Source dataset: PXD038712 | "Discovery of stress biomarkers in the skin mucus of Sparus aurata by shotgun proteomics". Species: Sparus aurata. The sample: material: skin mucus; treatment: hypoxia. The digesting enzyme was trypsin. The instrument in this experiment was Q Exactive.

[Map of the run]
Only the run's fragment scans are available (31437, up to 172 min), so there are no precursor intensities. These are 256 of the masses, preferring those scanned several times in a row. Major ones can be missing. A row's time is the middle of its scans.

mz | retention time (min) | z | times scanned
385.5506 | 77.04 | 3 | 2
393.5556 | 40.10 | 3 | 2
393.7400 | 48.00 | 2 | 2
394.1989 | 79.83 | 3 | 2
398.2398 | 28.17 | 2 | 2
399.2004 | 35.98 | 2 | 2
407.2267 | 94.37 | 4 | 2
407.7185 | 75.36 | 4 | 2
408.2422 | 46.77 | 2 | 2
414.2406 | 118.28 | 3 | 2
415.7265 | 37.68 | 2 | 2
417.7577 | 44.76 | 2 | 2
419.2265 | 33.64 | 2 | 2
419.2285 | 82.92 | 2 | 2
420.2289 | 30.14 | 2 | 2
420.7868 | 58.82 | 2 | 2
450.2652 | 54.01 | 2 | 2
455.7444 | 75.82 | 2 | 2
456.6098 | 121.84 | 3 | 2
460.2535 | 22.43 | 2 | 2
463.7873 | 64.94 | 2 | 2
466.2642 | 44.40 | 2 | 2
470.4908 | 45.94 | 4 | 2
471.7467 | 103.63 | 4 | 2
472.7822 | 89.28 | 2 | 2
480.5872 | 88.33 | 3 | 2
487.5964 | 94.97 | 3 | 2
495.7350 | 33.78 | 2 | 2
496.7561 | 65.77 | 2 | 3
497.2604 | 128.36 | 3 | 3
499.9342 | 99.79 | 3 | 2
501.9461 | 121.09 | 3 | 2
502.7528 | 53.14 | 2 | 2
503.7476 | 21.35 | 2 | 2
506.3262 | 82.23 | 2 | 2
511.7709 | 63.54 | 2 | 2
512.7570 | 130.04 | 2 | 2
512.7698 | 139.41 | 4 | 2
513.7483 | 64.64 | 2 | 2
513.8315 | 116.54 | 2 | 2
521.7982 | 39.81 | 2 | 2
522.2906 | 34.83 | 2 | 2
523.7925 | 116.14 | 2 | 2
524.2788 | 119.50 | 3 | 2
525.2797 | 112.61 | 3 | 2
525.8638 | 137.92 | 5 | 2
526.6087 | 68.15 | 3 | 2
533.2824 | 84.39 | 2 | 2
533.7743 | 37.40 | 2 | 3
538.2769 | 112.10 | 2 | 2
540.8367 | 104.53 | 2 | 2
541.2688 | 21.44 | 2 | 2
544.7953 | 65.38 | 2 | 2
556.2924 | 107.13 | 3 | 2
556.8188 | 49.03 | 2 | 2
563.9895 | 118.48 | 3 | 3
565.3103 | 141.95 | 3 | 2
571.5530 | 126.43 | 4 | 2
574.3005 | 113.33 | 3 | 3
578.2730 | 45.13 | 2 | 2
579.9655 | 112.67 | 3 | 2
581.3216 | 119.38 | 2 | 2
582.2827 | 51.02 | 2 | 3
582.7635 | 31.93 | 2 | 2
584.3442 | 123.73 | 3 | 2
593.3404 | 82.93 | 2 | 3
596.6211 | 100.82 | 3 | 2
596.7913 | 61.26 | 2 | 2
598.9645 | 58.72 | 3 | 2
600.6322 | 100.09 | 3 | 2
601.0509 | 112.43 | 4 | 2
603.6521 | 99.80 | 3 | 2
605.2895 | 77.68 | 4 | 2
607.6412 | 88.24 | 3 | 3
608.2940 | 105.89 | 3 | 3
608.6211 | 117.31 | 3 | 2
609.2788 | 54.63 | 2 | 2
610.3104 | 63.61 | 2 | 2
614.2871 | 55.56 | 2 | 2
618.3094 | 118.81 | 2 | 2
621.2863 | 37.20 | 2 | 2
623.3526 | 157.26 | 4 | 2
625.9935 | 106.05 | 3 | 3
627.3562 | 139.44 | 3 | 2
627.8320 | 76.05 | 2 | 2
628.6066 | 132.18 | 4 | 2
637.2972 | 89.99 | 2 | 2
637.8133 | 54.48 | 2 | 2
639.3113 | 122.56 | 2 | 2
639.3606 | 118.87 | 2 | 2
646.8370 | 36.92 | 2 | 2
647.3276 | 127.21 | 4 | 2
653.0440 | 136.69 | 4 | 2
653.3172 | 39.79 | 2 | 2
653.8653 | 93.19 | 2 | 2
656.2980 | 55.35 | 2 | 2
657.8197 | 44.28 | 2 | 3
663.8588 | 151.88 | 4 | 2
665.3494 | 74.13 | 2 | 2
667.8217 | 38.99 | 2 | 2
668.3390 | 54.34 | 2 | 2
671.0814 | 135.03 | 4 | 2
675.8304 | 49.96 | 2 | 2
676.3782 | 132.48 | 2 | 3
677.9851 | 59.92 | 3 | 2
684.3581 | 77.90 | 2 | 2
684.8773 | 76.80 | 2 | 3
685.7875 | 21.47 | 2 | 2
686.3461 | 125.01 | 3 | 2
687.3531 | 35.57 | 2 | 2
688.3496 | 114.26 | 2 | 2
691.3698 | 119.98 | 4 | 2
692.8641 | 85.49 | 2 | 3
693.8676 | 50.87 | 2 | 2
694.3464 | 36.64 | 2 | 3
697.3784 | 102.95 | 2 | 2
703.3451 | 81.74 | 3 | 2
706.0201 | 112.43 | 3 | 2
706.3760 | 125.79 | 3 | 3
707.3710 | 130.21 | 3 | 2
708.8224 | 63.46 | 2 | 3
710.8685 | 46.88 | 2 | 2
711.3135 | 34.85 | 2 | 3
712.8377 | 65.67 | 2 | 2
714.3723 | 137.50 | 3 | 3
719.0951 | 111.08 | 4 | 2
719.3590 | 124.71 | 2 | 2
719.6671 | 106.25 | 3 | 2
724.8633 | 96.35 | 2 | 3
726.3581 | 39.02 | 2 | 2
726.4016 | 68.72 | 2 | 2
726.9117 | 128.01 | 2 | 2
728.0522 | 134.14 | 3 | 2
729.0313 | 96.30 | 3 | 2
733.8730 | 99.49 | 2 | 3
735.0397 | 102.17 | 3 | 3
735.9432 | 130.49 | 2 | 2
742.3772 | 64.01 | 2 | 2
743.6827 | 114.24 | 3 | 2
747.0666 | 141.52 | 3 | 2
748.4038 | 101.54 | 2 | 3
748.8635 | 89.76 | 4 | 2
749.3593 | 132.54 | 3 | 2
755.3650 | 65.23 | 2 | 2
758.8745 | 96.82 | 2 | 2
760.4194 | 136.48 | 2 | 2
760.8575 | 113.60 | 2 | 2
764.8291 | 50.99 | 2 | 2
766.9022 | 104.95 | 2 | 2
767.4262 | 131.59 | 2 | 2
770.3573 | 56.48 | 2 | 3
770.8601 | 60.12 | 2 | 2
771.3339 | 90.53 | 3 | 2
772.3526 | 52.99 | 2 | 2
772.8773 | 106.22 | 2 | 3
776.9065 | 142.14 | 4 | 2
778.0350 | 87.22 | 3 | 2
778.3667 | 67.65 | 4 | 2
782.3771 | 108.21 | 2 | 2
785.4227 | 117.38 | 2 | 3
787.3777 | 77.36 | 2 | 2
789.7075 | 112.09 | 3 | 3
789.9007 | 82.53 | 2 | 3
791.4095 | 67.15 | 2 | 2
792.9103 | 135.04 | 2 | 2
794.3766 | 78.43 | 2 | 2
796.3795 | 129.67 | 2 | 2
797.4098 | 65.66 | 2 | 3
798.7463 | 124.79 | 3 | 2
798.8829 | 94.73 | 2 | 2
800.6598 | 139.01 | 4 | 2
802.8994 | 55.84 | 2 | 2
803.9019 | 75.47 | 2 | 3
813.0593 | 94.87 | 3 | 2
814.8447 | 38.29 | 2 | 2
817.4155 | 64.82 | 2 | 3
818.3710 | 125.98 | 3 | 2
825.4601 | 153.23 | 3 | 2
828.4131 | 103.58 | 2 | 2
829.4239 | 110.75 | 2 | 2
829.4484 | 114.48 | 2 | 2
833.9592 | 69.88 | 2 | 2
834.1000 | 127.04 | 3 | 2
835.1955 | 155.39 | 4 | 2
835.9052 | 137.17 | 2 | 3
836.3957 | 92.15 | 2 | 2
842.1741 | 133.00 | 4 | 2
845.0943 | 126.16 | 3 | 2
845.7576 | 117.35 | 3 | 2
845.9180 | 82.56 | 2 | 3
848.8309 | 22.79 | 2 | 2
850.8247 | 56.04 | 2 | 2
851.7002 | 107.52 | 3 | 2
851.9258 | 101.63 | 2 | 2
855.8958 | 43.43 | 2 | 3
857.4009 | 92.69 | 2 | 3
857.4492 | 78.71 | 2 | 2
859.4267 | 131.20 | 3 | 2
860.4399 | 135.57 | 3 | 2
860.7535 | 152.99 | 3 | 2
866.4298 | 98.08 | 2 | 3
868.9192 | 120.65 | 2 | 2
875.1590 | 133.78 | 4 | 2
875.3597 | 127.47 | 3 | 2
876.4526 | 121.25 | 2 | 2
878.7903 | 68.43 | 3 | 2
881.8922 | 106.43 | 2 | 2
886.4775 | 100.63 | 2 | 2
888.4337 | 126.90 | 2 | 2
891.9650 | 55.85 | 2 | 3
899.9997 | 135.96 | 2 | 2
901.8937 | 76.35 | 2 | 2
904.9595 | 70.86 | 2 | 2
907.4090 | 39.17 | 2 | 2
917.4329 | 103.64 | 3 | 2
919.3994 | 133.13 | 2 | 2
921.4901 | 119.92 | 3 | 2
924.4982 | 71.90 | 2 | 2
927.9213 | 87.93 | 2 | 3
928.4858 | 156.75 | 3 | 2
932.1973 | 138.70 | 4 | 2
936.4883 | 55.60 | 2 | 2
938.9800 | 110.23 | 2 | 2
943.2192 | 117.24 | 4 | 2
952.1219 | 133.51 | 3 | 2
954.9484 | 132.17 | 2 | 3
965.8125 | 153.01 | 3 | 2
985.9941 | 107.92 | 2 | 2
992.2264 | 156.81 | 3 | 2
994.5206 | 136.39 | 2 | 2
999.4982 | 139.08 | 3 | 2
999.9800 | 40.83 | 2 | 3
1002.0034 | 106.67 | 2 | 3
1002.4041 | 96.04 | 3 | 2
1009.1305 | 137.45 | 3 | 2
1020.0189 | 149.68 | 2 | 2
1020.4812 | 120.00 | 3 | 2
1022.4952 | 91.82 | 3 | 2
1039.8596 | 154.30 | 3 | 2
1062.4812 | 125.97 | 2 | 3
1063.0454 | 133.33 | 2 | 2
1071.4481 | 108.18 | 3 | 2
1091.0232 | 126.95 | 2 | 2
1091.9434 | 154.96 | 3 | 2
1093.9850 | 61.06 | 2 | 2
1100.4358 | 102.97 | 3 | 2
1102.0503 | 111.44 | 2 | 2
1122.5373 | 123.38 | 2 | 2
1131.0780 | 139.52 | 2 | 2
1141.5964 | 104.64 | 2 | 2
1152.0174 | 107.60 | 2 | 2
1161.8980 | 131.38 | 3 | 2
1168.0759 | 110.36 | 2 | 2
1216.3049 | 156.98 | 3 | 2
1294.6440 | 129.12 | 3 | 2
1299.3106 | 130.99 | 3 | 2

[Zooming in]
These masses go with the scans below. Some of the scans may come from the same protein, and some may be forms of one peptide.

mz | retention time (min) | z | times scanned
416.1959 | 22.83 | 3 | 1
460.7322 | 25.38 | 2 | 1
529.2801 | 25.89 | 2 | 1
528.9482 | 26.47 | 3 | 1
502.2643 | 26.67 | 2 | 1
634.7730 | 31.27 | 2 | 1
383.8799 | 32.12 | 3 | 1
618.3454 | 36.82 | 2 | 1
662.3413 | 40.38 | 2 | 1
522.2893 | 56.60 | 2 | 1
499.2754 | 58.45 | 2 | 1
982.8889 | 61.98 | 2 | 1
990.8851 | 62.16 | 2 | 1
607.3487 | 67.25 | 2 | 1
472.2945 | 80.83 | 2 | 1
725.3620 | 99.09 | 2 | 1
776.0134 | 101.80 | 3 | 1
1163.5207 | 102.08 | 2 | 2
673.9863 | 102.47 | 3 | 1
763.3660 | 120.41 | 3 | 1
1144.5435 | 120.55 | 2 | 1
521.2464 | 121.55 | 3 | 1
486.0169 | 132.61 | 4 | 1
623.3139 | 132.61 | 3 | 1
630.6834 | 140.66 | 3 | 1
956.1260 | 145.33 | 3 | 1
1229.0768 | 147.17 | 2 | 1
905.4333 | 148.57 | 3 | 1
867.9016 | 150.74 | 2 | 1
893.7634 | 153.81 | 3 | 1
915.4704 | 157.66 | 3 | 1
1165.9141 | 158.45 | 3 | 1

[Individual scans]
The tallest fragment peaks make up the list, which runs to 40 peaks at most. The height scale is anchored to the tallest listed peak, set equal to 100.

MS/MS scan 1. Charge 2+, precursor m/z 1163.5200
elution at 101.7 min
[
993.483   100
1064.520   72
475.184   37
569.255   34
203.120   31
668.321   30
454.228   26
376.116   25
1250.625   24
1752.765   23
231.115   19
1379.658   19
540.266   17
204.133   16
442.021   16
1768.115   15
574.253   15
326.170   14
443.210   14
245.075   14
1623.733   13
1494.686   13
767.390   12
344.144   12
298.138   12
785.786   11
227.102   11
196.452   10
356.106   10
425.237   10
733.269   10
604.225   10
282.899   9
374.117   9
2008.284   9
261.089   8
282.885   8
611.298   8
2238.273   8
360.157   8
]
Peaks accounted for:
y2+	204.13
y4+	454.23
y5+	569.26
y6+	668.32
y7+	767.39
y9+	993.48
y10+	1064.52
y12+	1250.63
y13+	1379.66
y14+	1494.69
y15+	1623.73
y16+	1752.77
b2+	231.12
b3+	360.16
b4+	475.18
b5+	574.25
a2+	203.12
int PE	227.10
int ED	245.08
int ME	261.09
int APE	298.14
int PEV	326.17
int EDV	344.14
int EED-H2O	356.11
int EED	374.12
int MED	376.12
int PEVV	425.24
int EVVD	443.21
int PEVVD	540.27
First choice: VMEDVEEDESVAPEVVDSYGK
Match probability: 0.99
Competing matches: none found
Protein: N-acetylneuraminate-9-phosphate synthase (NANS, A0A671UX62)

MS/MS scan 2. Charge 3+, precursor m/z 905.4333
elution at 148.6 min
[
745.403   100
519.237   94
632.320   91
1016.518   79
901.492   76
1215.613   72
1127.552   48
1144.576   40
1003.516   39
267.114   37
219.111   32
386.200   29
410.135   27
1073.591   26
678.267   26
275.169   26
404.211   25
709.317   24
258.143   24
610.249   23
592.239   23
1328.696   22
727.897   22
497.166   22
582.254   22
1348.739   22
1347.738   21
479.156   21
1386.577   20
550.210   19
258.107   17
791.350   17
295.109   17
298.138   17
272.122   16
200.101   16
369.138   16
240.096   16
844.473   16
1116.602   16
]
Peaks accounted for:
y2+	275.17
y3+	404.21
y4+	519.24
y5+	632.32
y6+	745.40
y7+	844.47
y8+	901.49
y9+	1016.52
y10+	1144.58
y11+	1215.61
y12+	1328.70
b2+	295.11
b3+	410.14
b4+	497.17
b5+	610.25
b6+	709.32
b12+	1386.58
y2-NH3+	258.14
y3-H2O+	386.20
y10-NH3+	1127.55
b4-H2O+	479.16
b5-H2O+	592.24
a2+	267.11
a5+	582.25
int AQ	200.10
int EQ-H2O	240.10
int EQ	258.11
int DGV	272.12
First choice: YMDSIVSGFEEQLAQDGVIIDEQK
Match probability: 0.99
Competing matches: none found
Protein: Envoplakin-like (LOC115575925, A0A671TZM8)

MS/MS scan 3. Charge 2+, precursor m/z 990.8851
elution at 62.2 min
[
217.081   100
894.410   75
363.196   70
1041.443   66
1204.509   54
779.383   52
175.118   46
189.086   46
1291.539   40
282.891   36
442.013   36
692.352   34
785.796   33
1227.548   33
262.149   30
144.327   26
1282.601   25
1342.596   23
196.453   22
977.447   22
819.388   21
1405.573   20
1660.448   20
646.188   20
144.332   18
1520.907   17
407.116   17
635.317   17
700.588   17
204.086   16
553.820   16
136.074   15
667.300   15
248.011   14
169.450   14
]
Peaks accounted for:
y1+	175.12
y2+	262.15
y3+	363.20
y6+	692.35
y7+	779.38
y8+	894.41
y9+	1041.44
y10+	1204.51
y11+	1291.54
y12+	1405.57
b2+	217.08
y9-CH4SO+	977.45
y11-CH4SO+	1227.55
a2+	189.09
imm(Y)	136.07
First choice: SEEDDNSYM[Oxidation]DSSEITSR
Match probability: 0.99
Competing matches: none found
Protein: Complement C3-like (LOC115582848, A0A671YB48)

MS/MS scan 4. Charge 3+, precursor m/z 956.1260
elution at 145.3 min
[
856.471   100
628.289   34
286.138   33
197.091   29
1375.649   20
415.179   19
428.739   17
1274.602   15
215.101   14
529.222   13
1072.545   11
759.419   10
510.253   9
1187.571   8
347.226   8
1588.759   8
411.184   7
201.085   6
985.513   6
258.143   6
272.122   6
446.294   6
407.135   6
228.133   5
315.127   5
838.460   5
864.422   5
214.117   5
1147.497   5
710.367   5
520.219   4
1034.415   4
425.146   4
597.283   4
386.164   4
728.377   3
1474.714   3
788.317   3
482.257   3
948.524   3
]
Peaks accounted for:
y3+	347.23
y4+	446.29
y7+	759.42
y8+	856.47
y8++	428.74
y9+	985.51
y10+	1072.55
y11+	1187.57
y12+	1274.60
y13+	1375.65
y14+	1474.71
y15+	1588.76
b2+	215.10
b3+	286.14
b4+	415.18
b5+	529.22
b6+	628.29
b7+	788.32
y8-H2O+	838.46
b2-H2O+	197.09
b9-H2O+	1034.42
b10-H2O+	1147.50
a3+	258.14
int AE	201.09
int NV	214.12
int IN	228.13
int AAE	272.12
int AEN	315.13
int AAEN	386.16
int C[Carbamidomethyl]YT-H2O	407.14
int SEPP	411.18
int C[Carbamidomethyl]YT	425.15
int PPSEV	510.25
int PPSEVS	597.28
First choice: [Acetyl]-TAAENVC[Carbamidomethyl]YTLINVTSDSEPPSEVSLK
Match probability: 0.99
Competing matches: none found
Protein: Coatomer subunit beta (COPB1, A0A671UWT9)

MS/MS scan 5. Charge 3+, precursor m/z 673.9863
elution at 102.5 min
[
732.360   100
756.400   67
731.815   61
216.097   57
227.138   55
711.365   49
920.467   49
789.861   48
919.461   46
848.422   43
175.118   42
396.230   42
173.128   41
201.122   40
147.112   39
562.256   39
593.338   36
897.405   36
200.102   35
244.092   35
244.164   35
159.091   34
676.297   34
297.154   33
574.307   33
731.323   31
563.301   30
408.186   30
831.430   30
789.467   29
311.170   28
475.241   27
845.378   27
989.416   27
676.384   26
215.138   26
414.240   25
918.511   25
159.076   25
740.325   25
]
Peaks accounted for:
y1+	175.12
y3+	475.24
y4+	574.31
y5+	711.37
y6+	848.42
y10++	676.30
y11++	740.33
y12++	789.86
y14++	897.41
b2+	227.14
y11-H2O++	731.32
y11-NH3++	731.82
y13-NH3++	845.38
imm(W)	159.09
First choice: [Acetyl]-ALSQVQC[Carbamidomethyl]LDDHHVNWR
Match probability: 0.99
Competing matches: none found
Protein: Family with sequence similarity 83 member G (FAM83G, A0A671V3V3)

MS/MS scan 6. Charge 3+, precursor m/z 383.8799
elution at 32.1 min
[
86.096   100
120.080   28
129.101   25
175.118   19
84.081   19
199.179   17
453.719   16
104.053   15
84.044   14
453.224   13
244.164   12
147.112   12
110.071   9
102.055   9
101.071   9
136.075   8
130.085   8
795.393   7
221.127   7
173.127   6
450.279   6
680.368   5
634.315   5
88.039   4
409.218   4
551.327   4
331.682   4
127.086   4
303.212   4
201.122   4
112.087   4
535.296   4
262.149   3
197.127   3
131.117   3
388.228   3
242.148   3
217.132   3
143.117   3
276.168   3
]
Peaks accounted for:
y1+	175.12
y2+	303.21
y3+	450.28
y4+	551.33
y4++	276.17
y5+	680.37
y6+	795.39
y3-NH3++	217.13
y5-H2O++	331.68
y7-H2O++	453.22
y7-NH3++	453.72
a2+	199.18
int IQ	242.15
imm(E-H2O)	84.04
imm(K-NH3)	84.08
imm(L/I)	86.10
imm(D)	88.04
imm(Q)	101.07
imm(E)	102.06
imm(R-NH3)	112.09
imm(F)	120.08
First choice: LIQDETFKR
Match probability: 0.99
Competing matches: none found
Protein: Envoplakin-like (LOC115575925, A0A671TZM8)

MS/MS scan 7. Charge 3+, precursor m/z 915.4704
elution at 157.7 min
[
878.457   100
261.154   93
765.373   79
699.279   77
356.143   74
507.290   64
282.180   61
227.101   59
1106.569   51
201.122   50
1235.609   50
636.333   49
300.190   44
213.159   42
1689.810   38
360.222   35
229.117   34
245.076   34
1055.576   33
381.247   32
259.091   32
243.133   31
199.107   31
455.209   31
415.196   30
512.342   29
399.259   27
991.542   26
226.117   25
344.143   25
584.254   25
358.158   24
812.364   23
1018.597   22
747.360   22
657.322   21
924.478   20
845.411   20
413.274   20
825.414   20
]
Peaks accounted for:
y2+	261.15
y3+	360.22
y4+	507.29
y5+	636.33
y6+	765.37
y7+	878.46
y8+	991.54
y9+	1106.57
y10+	1235.61
y14+	1689.81
y14++	845.41
b2+	213.16
b3+	300.19
b4+	399.26
b5+	512.34
b9+	1055.58
y6-H2O+	747.36
b3-H2O+	282.18
b4-H2O+	381.25
int EP-CO	199.11
int LS	201.12
int EP	227.10
int DL	229.12
int LE	243.13
int ED	245.08
int EE	259.09
int VED	344.14
int EPE	356.14
int DLE	358.16
int LSVL	413.27
int LWD	415.20
int DLEP	455.21
int PEEVE	584.25
int PEEVED	699.28
First choice: VLSVLWDLEPEEVEDILEEFVNK
Match probability: 0.99
Competing matches: none found
Protein: Apoptotic protease-activating factor 1 (APAF1, A0A671VQ00)

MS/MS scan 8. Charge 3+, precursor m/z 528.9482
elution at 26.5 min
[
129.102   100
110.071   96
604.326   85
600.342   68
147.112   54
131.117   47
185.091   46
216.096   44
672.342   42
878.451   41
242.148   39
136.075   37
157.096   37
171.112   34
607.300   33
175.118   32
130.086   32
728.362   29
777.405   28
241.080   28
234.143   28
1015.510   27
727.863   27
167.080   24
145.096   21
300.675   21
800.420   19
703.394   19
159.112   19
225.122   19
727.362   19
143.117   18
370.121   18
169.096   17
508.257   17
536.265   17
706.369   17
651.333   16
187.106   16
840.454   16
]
Peaks accounted for:
y1+	147.11
y2+	234.14
y6+	536.27
y7+	607.30
y8+	706.37
y9+	777.41
y10+	878.45
y11+	1015.51
y11++	508.26
y14++	672.34
b2+	242.15
y1-H2O+	129.10
y1-NH3+	130.09
y15-H2O++	727.36
y15-NH3++	727.86
b2-NH3+	225.12
int AGS	216.10
imm(H)	110.07
y15-NH3++ isotope	728.36
First choice: IQSQIHTAVAGSSASK
Match probability: 0.99
Competing matches: none found
Protein: Interferon regulatory factor 2 binding protein 1 (irf2bp1, A0A671VB15)

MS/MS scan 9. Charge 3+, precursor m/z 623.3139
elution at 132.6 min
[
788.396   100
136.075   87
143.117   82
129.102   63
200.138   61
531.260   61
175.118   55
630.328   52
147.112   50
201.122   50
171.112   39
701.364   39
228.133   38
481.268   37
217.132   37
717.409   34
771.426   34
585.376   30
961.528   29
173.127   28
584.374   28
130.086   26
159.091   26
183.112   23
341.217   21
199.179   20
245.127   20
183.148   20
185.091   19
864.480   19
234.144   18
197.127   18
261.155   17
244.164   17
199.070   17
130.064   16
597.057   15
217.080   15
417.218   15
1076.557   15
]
Peaks accounted for:
y1+	175.12
y3+	417.22
y4+	531.26
y5+	630.33
y6+	701.36
y7+	788.40
b2+	228.13
b3+	341.22
a2+	200.14
imm(Y)	136.08
First choice: NLLNFYSEVSAVNNQR
Match probability: 0.99
Competing matches: none found
Protein: Envoplakin-like (LOC115575925, A0A671TZM8)

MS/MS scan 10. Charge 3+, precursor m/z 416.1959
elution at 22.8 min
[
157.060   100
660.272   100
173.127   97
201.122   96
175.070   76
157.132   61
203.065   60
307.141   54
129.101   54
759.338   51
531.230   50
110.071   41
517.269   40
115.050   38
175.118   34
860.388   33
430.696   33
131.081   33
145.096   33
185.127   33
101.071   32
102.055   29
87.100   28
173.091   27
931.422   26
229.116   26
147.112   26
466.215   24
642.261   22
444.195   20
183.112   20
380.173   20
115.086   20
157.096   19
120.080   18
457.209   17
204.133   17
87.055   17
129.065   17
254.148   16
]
Peaks accounted for:
y1+	147.11
y2+	307.14
y3+	444.20
y4+	531.23
y5+	660.27
y6+	759.34
y6++	380.17
y7+	860.39
y7++	430.70
y8+	931.42
y8++	466.22
b2+	203.07
y1-H2O+	129.10
y5-H2O+	642.26
y8-H2O++	457.21
a2+	175.07
int AT-CO	145.10
int IA-CO	157.13
int AT	173.09
int TV-CO	173.13
int TV-H2O	183.11
int IA	185.13
int TV	201.12
int DI	229.12
imm(E)	102.06
imm(H)	110.07
First choice: SDIATVESHC[Carbamidomethyl]K
Match probability: 0.99
Competing matches: none found
Protein: Envoplakin-like (LOC115575925, A0A671TZM8)

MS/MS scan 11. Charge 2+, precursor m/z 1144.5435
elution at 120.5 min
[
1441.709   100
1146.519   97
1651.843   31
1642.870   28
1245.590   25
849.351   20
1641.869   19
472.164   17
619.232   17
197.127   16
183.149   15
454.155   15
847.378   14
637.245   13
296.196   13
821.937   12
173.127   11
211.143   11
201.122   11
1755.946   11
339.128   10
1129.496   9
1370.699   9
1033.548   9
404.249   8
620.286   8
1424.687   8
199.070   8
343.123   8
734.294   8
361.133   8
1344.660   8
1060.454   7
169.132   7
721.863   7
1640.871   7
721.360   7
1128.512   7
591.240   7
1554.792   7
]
Peaks accounted for:
y5+	620.29
y7+	849.35
y10+	1146.52
y11+	1245.59
y12+	1344.66
y13+	1441.71
y13++	721.36
y14+	1554.79
y15+	1651.84
b6+	637.25
b7+	734.29
b8+	847.38
y10-H2O+	1128.51
y10-NH3+	1129.50
y13-NH3+	1424.69
b2-H2O+	199.07
b5-H2O+	472.16
b6-H2O+	619.23
int PV-CO	169.13
int TV-CO	173.13
int PI-CO	183.15
int PV	197.13
int TV	201.12
int PI	211.14
int PVV	296.20
int SGTD	361.13
y13++ isotope	721.86
First choice: ESGTDFPIPVVPTVNDNETEK
Match probability: 0.90
Competing matches: none found
Protein: Septin-type G domain-containing protein (septin4b, A0A671WZY4)

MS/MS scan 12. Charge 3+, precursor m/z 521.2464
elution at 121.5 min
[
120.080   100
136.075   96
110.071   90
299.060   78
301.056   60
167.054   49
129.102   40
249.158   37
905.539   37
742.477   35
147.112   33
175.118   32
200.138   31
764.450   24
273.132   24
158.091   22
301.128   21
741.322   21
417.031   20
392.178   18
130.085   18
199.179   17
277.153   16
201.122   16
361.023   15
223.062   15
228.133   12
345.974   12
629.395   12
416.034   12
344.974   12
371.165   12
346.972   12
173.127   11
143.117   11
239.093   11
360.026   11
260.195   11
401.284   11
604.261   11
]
Peaks accounted for:
y1+	175.12
y5+	604.26
y6+	741.32
y6++	371.17
a2+	158.09
imm(H)	110.07
imm(F)	120.08
First choice: NAFMMLIHADQDR
Match probability: 0.90
Competing matches: none found
Protein: Coatomer subunit beta (COPB1, A0A671UWT9)

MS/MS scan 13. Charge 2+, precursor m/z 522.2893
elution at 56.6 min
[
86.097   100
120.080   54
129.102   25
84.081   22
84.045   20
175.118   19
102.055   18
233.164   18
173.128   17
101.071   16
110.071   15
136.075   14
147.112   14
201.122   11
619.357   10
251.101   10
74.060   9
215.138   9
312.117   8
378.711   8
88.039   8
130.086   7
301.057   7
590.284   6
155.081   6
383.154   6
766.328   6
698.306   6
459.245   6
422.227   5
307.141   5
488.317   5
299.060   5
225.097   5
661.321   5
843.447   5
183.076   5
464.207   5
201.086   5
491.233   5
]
Peaks accounted for:
y1+	175.12
y4+	488.32
y5+	619.36
y6++	378.71
y7+	843.45
y7++	422.23
b2+	201.12
a2+	173.13
imm(T)	74.06
imm(L/I)	86.10
imm(H)	110.07
First choice: SLSHMLTVR
Match probability: 0.99
Competing matches: none found
Protein: Coatomer subunit beta (COPB1, A0A671UWT9)

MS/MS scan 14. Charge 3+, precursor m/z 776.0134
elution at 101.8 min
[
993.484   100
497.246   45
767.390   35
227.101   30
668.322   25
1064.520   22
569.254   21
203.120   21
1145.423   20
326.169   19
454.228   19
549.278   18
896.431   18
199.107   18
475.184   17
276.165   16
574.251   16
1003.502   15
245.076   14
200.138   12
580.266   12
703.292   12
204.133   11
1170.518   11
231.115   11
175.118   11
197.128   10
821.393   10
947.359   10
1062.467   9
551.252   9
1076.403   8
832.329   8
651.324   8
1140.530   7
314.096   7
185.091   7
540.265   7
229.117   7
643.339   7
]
The same neutral mass as scan 1, in a different charge state and at about the same time. The peaks in common include scan 1's b5+, y2+, y4+, y5+, y6+, y7+, y9+ and y10+.
Peaks accounted for:
y2+	204.13
y4+	454.23
y5+	569.25
y6+	668.32
y7+	767.39
y8+	896.43
y9+	993.48
y9++	497.25
y10+	1064.52
b2+	231.12
b4+	475.18
b5+	574.25
b6+	703.29
b7+	832.33
b8+	947.36
b9+	1076.40
b10-H2O+	1145.42
a2+	203.12
int PE-CO	199.11
int PE	227.10
int VE	229.12
int ED	245.08
int PEV	326.17
int PEVVD	540.27
First choice: VMEDVEEDESVAPEVVDSYGK
Match probability: 0.99
Competing matches: none found
Protein: N-acetylneuraminate-9-phosphate synthase (NANS, A0A671UX62)

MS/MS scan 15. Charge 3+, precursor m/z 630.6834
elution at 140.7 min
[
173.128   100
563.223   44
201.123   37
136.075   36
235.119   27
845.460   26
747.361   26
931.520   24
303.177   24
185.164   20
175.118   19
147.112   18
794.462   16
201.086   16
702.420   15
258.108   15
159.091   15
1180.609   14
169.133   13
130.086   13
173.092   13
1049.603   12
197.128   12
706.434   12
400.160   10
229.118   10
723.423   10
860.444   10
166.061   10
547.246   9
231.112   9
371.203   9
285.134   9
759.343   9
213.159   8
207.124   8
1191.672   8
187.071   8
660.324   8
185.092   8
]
Peaks accounted for:
y1+	175.12
y6+	723.42
y7+	794.46
y8+	931.52
y10+	1191.67
y15++	845.46
b2+	201.12
a2+	173.13
int GEA	258.11
First choice: SIGEAIQFLHAINIAHR
Match probability: 0.90
Competing matches: none found
Protein: non-specific serine/threonine protein kinase (MAPKAPK2, A0A671UNR9)

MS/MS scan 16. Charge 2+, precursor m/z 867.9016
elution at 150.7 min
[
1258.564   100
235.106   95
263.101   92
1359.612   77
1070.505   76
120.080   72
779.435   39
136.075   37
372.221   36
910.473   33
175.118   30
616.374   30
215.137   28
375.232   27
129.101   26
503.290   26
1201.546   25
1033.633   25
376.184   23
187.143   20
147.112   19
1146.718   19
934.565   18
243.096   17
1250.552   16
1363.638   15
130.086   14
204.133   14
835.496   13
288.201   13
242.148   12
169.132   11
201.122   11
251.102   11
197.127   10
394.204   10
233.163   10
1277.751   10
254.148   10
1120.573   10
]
Peaks accounted for:
y1+	175.12
y2+	288.20
y3+	375.23
y4+	503.29
y5+	616.37
y6+	779.44
y7+	910.47
y8+	1070.51
y9+	1201.55
y10+	1258.56
y11+	1359.61
b2+	263.10
b3+	376.18
a2+	235.11
int LT-CO	187.14
int LT-H2O	197.13
int SL	201.12
int LT	215.14
int LQ	242.15
imm(F)	120.08
imm(Y)	136.08
First choice: DFLTGMC[Carbamidomethyl]MYLQSLR
Match probability: 0.99
Competing matches: none found
Protein: mannose-1-phosphate guanylyltransferase (GMPPB, A0A671XWE4)

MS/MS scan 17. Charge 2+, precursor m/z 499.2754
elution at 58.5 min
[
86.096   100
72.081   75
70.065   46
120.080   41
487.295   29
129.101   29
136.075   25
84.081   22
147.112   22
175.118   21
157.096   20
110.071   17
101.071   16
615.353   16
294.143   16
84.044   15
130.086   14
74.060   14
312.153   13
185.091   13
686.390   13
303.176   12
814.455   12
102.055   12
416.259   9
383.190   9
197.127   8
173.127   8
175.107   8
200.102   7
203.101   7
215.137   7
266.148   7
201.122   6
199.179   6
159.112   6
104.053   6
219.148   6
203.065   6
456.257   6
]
Peaks accounted for:
y1+	175.12
y2+	303.18
y3+	416.26
y4+	487.30
y5+	615.35
y6+	686.39
b3+	312.15
b4+	383.19
b3-H2O+	294.14
a1+	84.04
a2+	185.09
int TV-CO	173.13
int AQ	200.10
int TV	201.12
imm(V)	72.08
imm(T)	74.06
imm(L/I)	86.10
imm(Q)	101.07
First choice: [Gln->pyro-Glu]-QTVAQAIQR
Match probability: 0.99
Competing matches: none found
Protein: Envoplakin-like (LOC115575925, A0A671TZM8)

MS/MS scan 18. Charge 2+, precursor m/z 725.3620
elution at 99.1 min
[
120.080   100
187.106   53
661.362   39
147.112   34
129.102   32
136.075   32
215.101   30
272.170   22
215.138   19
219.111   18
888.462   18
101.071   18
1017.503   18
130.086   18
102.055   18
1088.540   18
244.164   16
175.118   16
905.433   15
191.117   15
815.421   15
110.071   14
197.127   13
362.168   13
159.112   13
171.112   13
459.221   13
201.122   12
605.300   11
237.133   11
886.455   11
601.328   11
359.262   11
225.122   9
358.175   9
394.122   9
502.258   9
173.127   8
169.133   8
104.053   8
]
Peaks accounted for:
y1+	147.11
y3+	359.26
y8+	888.46
y9+	1017.50
y10+	1088.54
b2+	215.10
b3+	362.17
y1-H2O+	129.10
y1-NH3+	130.09
a2+	187.11
int FA-CO	191.12
int FA	219.11
imm(E)	102.06
imm(F)	120.08
First choice: DVFAEGDEEVLVK
Match probability: 0.99
Competing matches: none found
Protein: Apoptotic protease-activating factor 1 (APAF1, A0A671VQ00)

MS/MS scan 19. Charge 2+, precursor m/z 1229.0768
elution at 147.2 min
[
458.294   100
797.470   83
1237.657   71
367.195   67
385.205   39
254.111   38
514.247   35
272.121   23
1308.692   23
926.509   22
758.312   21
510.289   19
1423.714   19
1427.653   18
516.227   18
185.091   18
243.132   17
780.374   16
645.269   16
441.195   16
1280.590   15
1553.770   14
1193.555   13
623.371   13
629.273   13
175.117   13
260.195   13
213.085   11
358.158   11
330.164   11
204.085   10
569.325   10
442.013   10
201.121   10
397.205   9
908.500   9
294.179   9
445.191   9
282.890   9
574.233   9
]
Peaks accounted for:
y2+	260.20
y4+	458.29
y7+	797.47
y8+	926.51
y11+	1237.66
y12+	1308.69
y13+	1423.71
b2+	185.09
b3+	272.12
b4+	385.21
b5+	514.25
b6+	629.27
b7+	758.31
y5-H2O+	569.33
y8-H2O+	908.50
b3-H2O+	254.11
b4-H2O+	367.20
int SL	201.12
int PD	213.09
int LE	243.13
int SLE	330.16
int LED	358.16
int PDVE	441.20
int SLED	445.19
First choice: [Acetyl]-AASLEDEFEDAPDVEPLEPTLK
Match probability: 0.99
Competing matches: none found
Protein: Guided entry of tail-anchored proteins factor 3, ATPase (GET3, A0A671XQX3)

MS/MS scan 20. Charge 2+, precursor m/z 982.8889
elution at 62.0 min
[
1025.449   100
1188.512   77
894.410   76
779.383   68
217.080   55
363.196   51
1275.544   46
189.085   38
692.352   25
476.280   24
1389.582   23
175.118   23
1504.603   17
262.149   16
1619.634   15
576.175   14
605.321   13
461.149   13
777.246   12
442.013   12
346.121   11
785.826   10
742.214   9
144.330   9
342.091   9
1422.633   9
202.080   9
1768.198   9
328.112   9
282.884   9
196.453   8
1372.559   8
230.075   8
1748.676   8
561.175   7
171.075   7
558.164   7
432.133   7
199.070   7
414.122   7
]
Against scan 3, the neutral mass is about 15.99 Da lighter. Shared peaks include scan 3's b2+, y1+, y2+, y3+, y6+, y7+ and y8+. Shifted by that mass: that scan's y9+ to 1025.45, y10+ to 1188.51, y11+ to 1275.54, y12+ to 1389.58.
Peaks accounted for:
y1+	175.12
y2+	262.15
y3+	363.20
y4+	476.28
y5+	605.32
y6+	692.35
y7+	779.38
y8+	894.41
y9+	1025.45
y10+	1188.51
y11+	1275.54
y12+	1389.58
y13+	1504.60
y14+	1619.63
y15+	1748.68
b2+	217.08
b3+	346.12
b4+	461.15
b5+	576.18
b7+	777.25
y12-NH3+	1372.56
b2-H2O+	199.07
b3-H2O+	328.11
b5-H2O+	558.16
a2+	189.09
int NS	202.08
int DN	230.08
int DDNS	432.13
First choice: SEEDDNSYMDSSEITSR
Match probability: 0.99
Competing matches: none found
Protein: Complement C3-like (LOC115582848, A0A671YB48)

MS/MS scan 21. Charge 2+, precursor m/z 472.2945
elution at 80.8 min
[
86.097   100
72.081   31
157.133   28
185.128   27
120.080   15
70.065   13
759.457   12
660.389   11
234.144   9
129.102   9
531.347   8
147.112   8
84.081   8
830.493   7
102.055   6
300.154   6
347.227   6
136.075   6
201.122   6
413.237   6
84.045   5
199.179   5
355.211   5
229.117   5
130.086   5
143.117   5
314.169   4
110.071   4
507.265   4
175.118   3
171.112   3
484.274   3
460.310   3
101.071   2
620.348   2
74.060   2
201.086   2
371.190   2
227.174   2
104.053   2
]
Peaks accounted for:
y1+	147.11
y2+	234.14
y3+	347.23
y4+	460.31
y5+	531.35
y6+	660.39
y7+	759.46
y8+	830.49
b2+	185.13
b4+	413.24
b5+	484.27
y1-H2O+	129.10
y1-NH3+	130.09
a2+	157.13
int AV-CO	143.12
int AV	171.11
int LI-CO	199.18
int EA	201.09
int IS	201.12
int LI	227.17
int VE	229.12
int AVE	300.15
int EAL	314.17
int AVEA	371.19
imm(V)	72.08
imm(E-H2O)	84.05
imm(K-NH3)	84.08
imm(L/I)	86.10
imm(E)	102.06
First choice: LAVEALISK
Match probability: 0.99
Competing matches: none found
Protein: Family with sequence similarity 83 member G (FAM83G, A0A671V3V3)

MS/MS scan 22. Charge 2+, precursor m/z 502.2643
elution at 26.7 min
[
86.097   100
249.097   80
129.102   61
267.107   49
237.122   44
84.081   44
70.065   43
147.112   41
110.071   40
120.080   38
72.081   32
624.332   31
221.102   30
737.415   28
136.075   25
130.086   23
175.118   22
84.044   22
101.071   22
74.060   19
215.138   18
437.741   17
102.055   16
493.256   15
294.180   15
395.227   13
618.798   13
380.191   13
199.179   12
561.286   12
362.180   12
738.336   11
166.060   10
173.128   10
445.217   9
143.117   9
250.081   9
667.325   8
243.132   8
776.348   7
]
Peaks accounted for:
y1+	147.11
y2+	294.18
y3+	395.23
y5+	624.33
y6+	737.42
y7++	437.74
b2+	267.11
b3+	380.19
y1-H2O+	129.10
y1-NH3+	130.09
b2-H2O+	249.10
b3-H2O+	362.18
a1+	102.06
p-H2O++	493.26
int IT	215.14
imm(T)	74.06
imm(E-H2O)	84.04
imm(K-NH3)	84.08
imm(L/I)	86.10
imm(Q)	101.07
imm(H)	110.07
imm(F)	120.08
First choice: EHITQTFK
Match probability: 0.99
Competing matches: none found
Protein: Complement C3-like (LOC115582848, A0A671YB48)

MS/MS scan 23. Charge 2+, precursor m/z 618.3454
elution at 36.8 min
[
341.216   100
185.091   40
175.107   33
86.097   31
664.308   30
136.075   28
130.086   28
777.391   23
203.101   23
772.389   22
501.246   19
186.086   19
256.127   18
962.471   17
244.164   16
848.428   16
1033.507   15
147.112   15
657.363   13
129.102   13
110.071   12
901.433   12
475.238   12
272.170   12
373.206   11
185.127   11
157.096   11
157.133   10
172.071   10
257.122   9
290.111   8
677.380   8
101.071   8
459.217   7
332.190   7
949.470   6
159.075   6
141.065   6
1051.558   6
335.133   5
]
Peaks accounted for:
y1+	147.11
y6+	677.38
y10+	1051.56
b2+	185.13
b4+	373.21
y1-H2O+	129.10
y1-NH3+	130.09
a2+	157.13
a3+	244.16
imm(L/I)	86.10
First choice: LASTSVTLTNTK
Match probability: 0.90
Competing matches: none found
Protein: a variant or close relative of Complement C3-like (LOC115582848, A0A671YB48)
Another precursor seems to contribute: TTANAIYC[Carbamidomethyl]PPK/2 at m/z 618.31, with b2+ 203.10, y3+ 341.22, b5+ 459.22, y4+ 501.25, y5+ 664.31, y6+ 777.39, y7+ 848.43, y8+ 962.47, y9+ 1033.51

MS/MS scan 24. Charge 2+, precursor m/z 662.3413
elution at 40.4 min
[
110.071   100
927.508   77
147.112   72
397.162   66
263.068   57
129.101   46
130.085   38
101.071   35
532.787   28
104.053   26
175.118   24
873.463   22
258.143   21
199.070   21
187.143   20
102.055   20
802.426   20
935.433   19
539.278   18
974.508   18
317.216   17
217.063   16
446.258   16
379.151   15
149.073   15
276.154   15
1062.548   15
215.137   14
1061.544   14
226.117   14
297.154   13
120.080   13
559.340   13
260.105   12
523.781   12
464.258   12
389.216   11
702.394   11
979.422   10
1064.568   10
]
Peaks accounted for:
y1+	147.11
y2+	276.15
y6+	702.39
y8+	927.51
y8++	464.26
y9+	1064.57
y9++	532.79
b2+	260.11
b3+	397.16
b8+	935.43
y1-H2O+	129.10
y1-NH3+	130.09
y2-H2O+	258.14
y9-H2O++	523.78
b3-H2O+	379.15
int PQ	226.12
int PQA	297.15
int PQALE	539.28
imm(Q)	101.07
imm(E)	102.06
imm(M)	104.05
imm(H)	110.07
First choice: MQHPQALEIEK
Match probability: 0.99
Competing matches: none found
Protein: Envoplakin-like (LOC115575925, A0A671TZM8)
Another precursor seems to contribute: M[Oxidation]DSTANEIEAVK/2 at m/z 662.31, with b2+ 263.07, y3+ 317.22, y4+ 446.26, y5+ 559.34, y7+ 802.43, y8+ 873.46, y9+ 974.51, y10+ 1061.54

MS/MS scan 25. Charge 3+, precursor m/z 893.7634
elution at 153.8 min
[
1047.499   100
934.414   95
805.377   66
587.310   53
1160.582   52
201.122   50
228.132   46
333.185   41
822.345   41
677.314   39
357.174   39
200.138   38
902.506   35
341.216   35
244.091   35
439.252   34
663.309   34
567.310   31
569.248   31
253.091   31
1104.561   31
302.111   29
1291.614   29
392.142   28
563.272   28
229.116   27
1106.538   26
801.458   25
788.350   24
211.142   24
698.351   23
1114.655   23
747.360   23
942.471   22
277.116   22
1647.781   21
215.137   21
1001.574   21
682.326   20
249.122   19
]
Peaks accounted for:
y3+	333.19
y5+	563.27
y6+	677.31
y7+	805.38
y8+	934.41
y9+	1047.50
y10+	1160.58
y11+	1291.61
y14+	1647.78
b2+	277.12
b3+	392.14
b6+	822.35
y7-NH3+	788.35
a2+	249.12
int LD-CO	201.12
int PI	211.14
int LD	229.12
int DQ	244.09
int DW	302.11
int LDQ	357.17
int PILD	439.25
int PILDQ	567.31
int PILDQM	698.35
First choice: FEDWLMPILDQMLLEQNTEGTR
Match probability: 0.99
Competing matches: none found
Protein: deoxyhypusine synthase (DHPS, A0A671WRM8)

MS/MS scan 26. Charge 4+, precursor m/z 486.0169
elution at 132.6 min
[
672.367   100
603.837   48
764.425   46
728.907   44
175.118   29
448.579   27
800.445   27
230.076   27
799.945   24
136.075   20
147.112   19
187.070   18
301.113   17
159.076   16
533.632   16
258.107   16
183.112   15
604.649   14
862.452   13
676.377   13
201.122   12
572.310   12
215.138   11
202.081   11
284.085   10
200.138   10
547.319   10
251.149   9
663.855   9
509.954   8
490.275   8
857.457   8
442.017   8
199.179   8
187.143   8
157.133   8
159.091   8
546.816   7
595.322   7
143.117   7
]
Peaks accounted for:
y1+	175.12
y5+	676.38
y7++	490.28
y8++	546.82
y9++	603.84
y10++	672.37
y10+++	448.58
y11++	728.91
y12++	764.43
y12+++	509.95
y13++	799.95
y13+++	533.63
y14++	857.46
y9-NH3++	595.32
y10-NH3++	663.86
a2+	200.14
int DA-CO	159.08
int DA	187.07
int ND-CO	202.08
int ND	230.08
int LH	251.15
int DAA	258.11
int NDA	301.11
imm(Y)	136.08
y8++ isotope	547.32
y13++ isotope	800.45
First choice: INDAALHNIFRPYIQR
Match probability: 0.99
Competing matches: none found
Protein: Transportin-3 (TNPO3, A0A671UDG4)

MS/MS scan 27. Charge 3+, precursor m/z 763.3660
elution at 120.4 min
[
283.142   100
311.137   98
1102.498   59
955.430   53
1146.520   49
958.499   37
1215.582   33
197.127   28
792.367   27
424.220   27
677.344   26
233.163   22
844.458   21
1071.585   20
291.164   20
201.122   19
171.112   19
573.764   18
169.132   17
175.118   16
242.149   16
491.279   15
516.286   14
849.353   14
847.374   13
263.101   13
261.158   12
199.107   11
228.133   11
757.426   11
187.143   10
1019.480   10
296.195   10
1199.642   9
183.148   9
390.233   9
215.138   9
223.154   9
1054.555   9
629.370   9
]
The same neutral mass as scan 11, at another charge and at about the same time. The peaks in common include that scan's b8+, y7+ and y10+.
Peaks accounted for:
y7+	849.35
y10+	1146.52
y10++	573.76
b8+	847.37
First choice: ESGTDFPIPVVPTVNDNETEK
Match probability: 0.60
Competing matches: none found
Protein: Septin-type G domain-containing protein (septin4b, A0A671WZY4), if the peptide is right
Another precursor seems to contribute: FDIQANSTTLQLNSQLNNIR/3 at m/z 764.06, with y1+ 175.12, b2+ 263.10, y4+ 516.29, y5+ 629.37, y7+ 844.46, y9+ 1071.59, y10+ 1199.64

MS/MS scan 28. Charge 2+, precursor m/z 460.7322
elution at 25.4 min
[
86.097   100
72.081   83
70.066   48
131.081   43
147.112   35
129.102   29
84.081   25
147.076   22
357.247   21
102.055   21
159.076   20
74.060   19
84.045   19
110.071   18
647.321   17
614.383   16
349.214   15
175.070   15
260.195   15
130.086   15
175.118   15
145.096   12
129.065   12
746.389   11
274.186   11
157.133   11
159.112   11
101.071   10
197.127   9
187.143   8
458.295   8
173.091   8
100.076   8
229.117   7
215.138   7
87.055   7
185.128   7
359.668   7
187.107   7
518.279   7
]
Peaks accounted for:
y1+	147.11
y2+	260.20
y4+	518.28
y5+	647.32
y6+	746.39
b2+	175.07
y1-H2O+	129.10
y1-NH3+	130.09
a2+	147.08
int SV-CO	159.11
int SV	187.11
int VE	229.12
imm(V)	72.08
imm(E-H2O)	84.05
imm(K-NH3)	84.08
imm(L/I)	86.10
imm(E)	102.06
First choice: SSVEEEIK
Match probability: 0.99
Competing matches: none found
Protein: Epidermal growth factor receptor pathway substrate 15 (EPS15, A0A671VFY9)

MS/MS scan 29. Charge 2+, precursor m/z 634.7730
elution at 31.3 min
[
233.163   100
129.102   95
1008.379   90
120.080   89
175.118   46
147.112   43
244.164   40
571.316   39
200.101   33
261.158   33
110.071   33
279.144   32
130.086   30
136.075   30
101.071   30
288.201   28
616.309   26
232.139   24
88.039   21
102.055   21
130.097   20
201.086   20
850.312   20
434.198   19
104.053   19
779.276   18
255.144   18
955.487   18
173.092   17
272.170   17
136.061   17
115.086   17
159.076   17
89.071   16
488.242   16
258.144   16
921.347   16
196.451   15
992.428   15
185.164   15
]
Peaks accounted for:
y1+	175.12
y2+	232.14
y4+	434.20
y7+	779.28
y8+	850.31
y9+	921.35
y10+	1008.38
b2+	261.16
a2+	233.16
imm(D)	88.04
imm(F)	120.08
First choice: FISAADDDSDGR
Match probability: 0.99
Competing matches: none found
Protein: Parvalbumin (pvalb9, A0A671W391)

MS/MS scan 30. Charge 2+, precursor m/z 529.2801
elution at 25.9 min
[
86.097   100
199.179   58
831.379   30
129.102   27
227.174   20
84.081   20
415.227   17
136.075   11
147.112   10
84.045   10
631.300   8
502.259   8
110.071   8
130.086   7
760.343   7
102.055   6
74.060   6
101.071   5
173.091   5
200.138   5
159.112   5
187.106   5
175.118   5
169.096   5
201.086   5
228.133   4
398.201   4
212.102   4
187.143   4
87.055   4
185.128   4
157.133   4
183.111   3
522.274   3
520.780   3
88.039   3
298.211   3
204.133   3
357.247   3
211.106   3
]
Peaks accounted for:
y1+	147.11
y2+	204.13
y4+	415.23
y5+	502.26
y6+	631.30
y7+	760.34
y8+	831.38
b2+	227.17
b3+	298.21
y1-H2O+	129.10
y1-NH3+	130.09
y2-NH3+	187.11
y4-NH3+	398.20
a2+	199.18
int LA-CO	157.13
int AE-CO	173.09
int LA	185.13
int AE	201.09
int PN	212.10
imm(E-H2O)	84.05
imm(K-NH3)	84.08
imm(L/I)	86.10
imm(N)	87.06
imm(E)	102.06
First choice: LLAEESPNGK
Match probability: 0.99
Competing matches: none found
Protein: Transportin-3 (TNPO3, A0A671UDG4)

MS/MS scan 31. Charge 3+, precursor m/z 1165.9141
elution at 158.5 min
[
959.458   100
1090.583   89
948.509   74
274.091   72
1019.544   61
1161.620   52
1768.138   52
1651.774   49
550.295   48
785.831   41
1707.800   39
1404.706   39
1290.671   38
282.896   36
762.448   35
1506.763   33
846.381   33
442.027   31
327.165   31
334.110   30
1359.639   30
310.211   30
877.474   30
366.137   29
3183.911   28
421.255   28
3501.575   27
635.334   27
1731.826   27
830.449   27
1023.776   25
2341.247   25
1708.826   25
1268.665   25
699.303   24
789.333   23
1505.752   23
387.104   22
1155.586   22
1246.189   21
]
Peaks accounted for:
y3+	421.26
y4+	550.30
y6+	762.45
y7+	877.47
y8+	948.51
y9+	1019.54
y10+	1090.58
y11+	1161.62
y12+	1290.67
y13+	1404.71
y14+	1505.75
y16+	1707.80
b8+	846.38
b9+	959.46
b11+	1155.59
b12+	1268.67
int VIP	310.21
y14+ isotope	1506.76
First choice: FPDMAANVIPVLMEFLSDTNEAAAADVLEFVR
Match probability: 0.99
Competing matches: none found
Protein: Coatomer subunit beta (COPB1, A0A671UWT9)

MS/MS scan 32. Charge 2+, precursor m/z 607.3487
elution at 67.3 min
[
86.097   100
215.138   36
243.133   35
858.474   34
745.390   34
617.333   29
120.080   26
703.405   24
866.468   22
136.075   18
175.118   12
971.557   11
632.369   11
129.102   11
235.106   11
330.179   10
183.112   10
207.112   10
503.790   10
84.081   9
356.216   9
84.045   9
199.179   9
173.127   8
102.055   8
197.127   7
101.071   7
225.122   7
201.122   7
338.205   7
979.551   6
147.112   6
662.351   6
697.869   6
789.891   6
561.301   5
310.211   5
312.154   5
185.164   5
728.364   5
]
Peaks accounted for:
y1+	175.12
y5+	617.33
y6+	745.39
y7+	858.47
y8+	971.56
b2+	243.13
b3+	356.22
y6-NH3+	728.36
b2-H2O+	225.12
b3-H2O+	338.21
a1+	102.06
a2+	215.14
imm(E-H2O)	84.05
imm(L/I)	86.10
imm(Q)	101.07
First choice: ELILQSQNLR
Match probability: 0.99
Competing matches: none found
Protein: Family with sequence similarity 83 member G (FAM83G, A0A671V3V3)

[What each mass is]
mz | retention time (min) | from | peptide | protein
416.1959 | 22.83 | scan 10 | SDIATVESHC[Carbamidomethyl]K | Envoplakin-like (A0A671TZM8)
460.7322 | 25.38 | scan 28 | SSVEEEIK | EPS15
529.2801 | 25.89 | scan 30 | LLAEESPNGK | TNPO3
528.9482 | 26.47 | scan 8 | IQSQIHTAVAGSSASK | irf2bp1
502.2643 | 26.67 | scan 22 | EHITQTFK | Complement C3-like (A0A671YB48)
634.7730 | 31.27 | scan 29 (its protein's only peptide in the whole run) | FISAADDDSDGR | pvalb9 (rests on one peptide)
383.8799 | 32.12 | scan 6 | LIQDETFKR | Envoplakin-like (A0A671TZM8)
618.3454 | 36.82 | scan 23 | LASTSVTLTNTK | a variant or close relative of Complement C3-like (A0A671YB48)
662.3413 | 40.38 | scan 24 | MQHPQALEIEK | Envoplakin-like (A0A671TZM8)
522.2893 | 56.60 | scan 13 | SLSHMLTVR | COPB1
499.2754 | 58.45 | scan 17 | [Gln->pyro-Glu]-QTVAQAIQR | Envoplakin-like (A0A671TZM8)
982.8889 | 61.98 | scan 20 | SEEDDNSYMDSSEITSR | Complement C3-like (A0A671YB48)
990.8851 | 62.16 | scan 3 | SEEDDNSYM[Oxidation]DSSEITSR | Complement C3-like (A0A671YB48)
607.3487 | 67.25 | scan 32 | ELILQSQNLR | FAM83G
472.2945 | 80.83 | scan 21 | LAVEALISK | FAM83G
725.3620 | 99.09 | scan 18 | DVFAEGDEEVLVK | APAF1
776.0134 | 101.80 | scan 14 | VMEDVEEDESVAPEVVDSYGK | NANS
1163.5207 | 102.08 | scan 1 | VMEDVEEDESVAPEVVDSYGK | NANS
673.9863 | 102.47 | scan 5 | [Acetyl]-ALSQVQC[Carbamidomethyl]LDDHHVNWR | FAM83G
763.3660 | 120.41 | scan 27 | ESGTDFPIPVVPTVNDNETEK (uncertain) | septin4b, if the peptide is right
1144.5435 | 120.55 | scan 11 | ESGTDFPIPVVPTVNDNETEK | septin4b
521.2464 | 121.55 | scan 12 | NAFMMLIHADQDR | COPB1
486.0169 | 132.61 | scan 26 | INDAALHNIFRPYIQR | TNPO3
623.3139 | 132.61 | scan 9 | NLLNFYSEVSAVNNQR | Envoplakin-like (A0A671TZM8)
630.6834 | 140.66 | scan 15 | SIGEAIQFLHAINIAHR | MAPKAPK2
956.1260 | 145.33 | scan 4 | [Acetyl]-TAAENVC[Carbamidomethyl]YTLINVTSDSEPPSEVSLK | COPB1
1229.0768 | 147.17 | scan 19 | [Acetyl]-AASLEDEFEDAPDVEPLEPTLK | GET3
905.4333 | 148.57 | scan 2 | YMDSIVSGFEEQLAQDGVIIDEQK | Envoplakin-like (A0A671TZM8)
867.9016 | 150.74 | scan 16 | DFLTGMC[Carbamidomethyl]MYLQSLR | GMPPB
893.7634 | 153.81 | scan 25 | FEDWLMPILDQMLLEQNTEGTR | DHPS
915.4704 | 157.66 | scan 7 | VLSVLWDLEPEEVEDILEEFVNK | APAF1
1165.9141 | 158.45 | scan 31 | FPDMAANVIPVLMEFLSDTNEAAAADVLEFVR | COPB1

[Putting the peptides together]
- Scans 2, 6, 9, 10, 17 and 24: 6 peptides of Envoplakin-like (LOC115575925, A0A671TZM8). These scans cover residues 130-140, 317-340, 531-539, 543-558, 659-667 and 776-786 of its 1709 residues.
- Scans 3, 20, 22 and 23: 3 peptides of Complement C3-like (LOC115582848, A0A671YB48) or of its close relatives.
- Scans 4, 12, 13 and 31: 4 peptides of Coatomer subunit beta (COPB1, A0A671UWT9). These scans cover residues 2-27, 192-204, 394-425 and 638-646 of its 953 residues.
- Scans 5, 21 and 32: 3 peptides of Family with sequence similarity 83 member G (FAM83G, A0A671V3V3). These scans cover residues 2-17, 33-41 and 729-738 of its 871 residues.
- Scans 7 and 18: 2 peptides of Apoptotic protease-activating factor 1 (APAF1, A0A671VQ00). These scans cover residues 403-425 and 791-803 of its 1239 residues.
- Scans 26 and 30: 2 peptides of Transportin-3 (TNPO3, A0A671UDG4). These scans cover residues 420-435 and 651-660 of its 979 residues.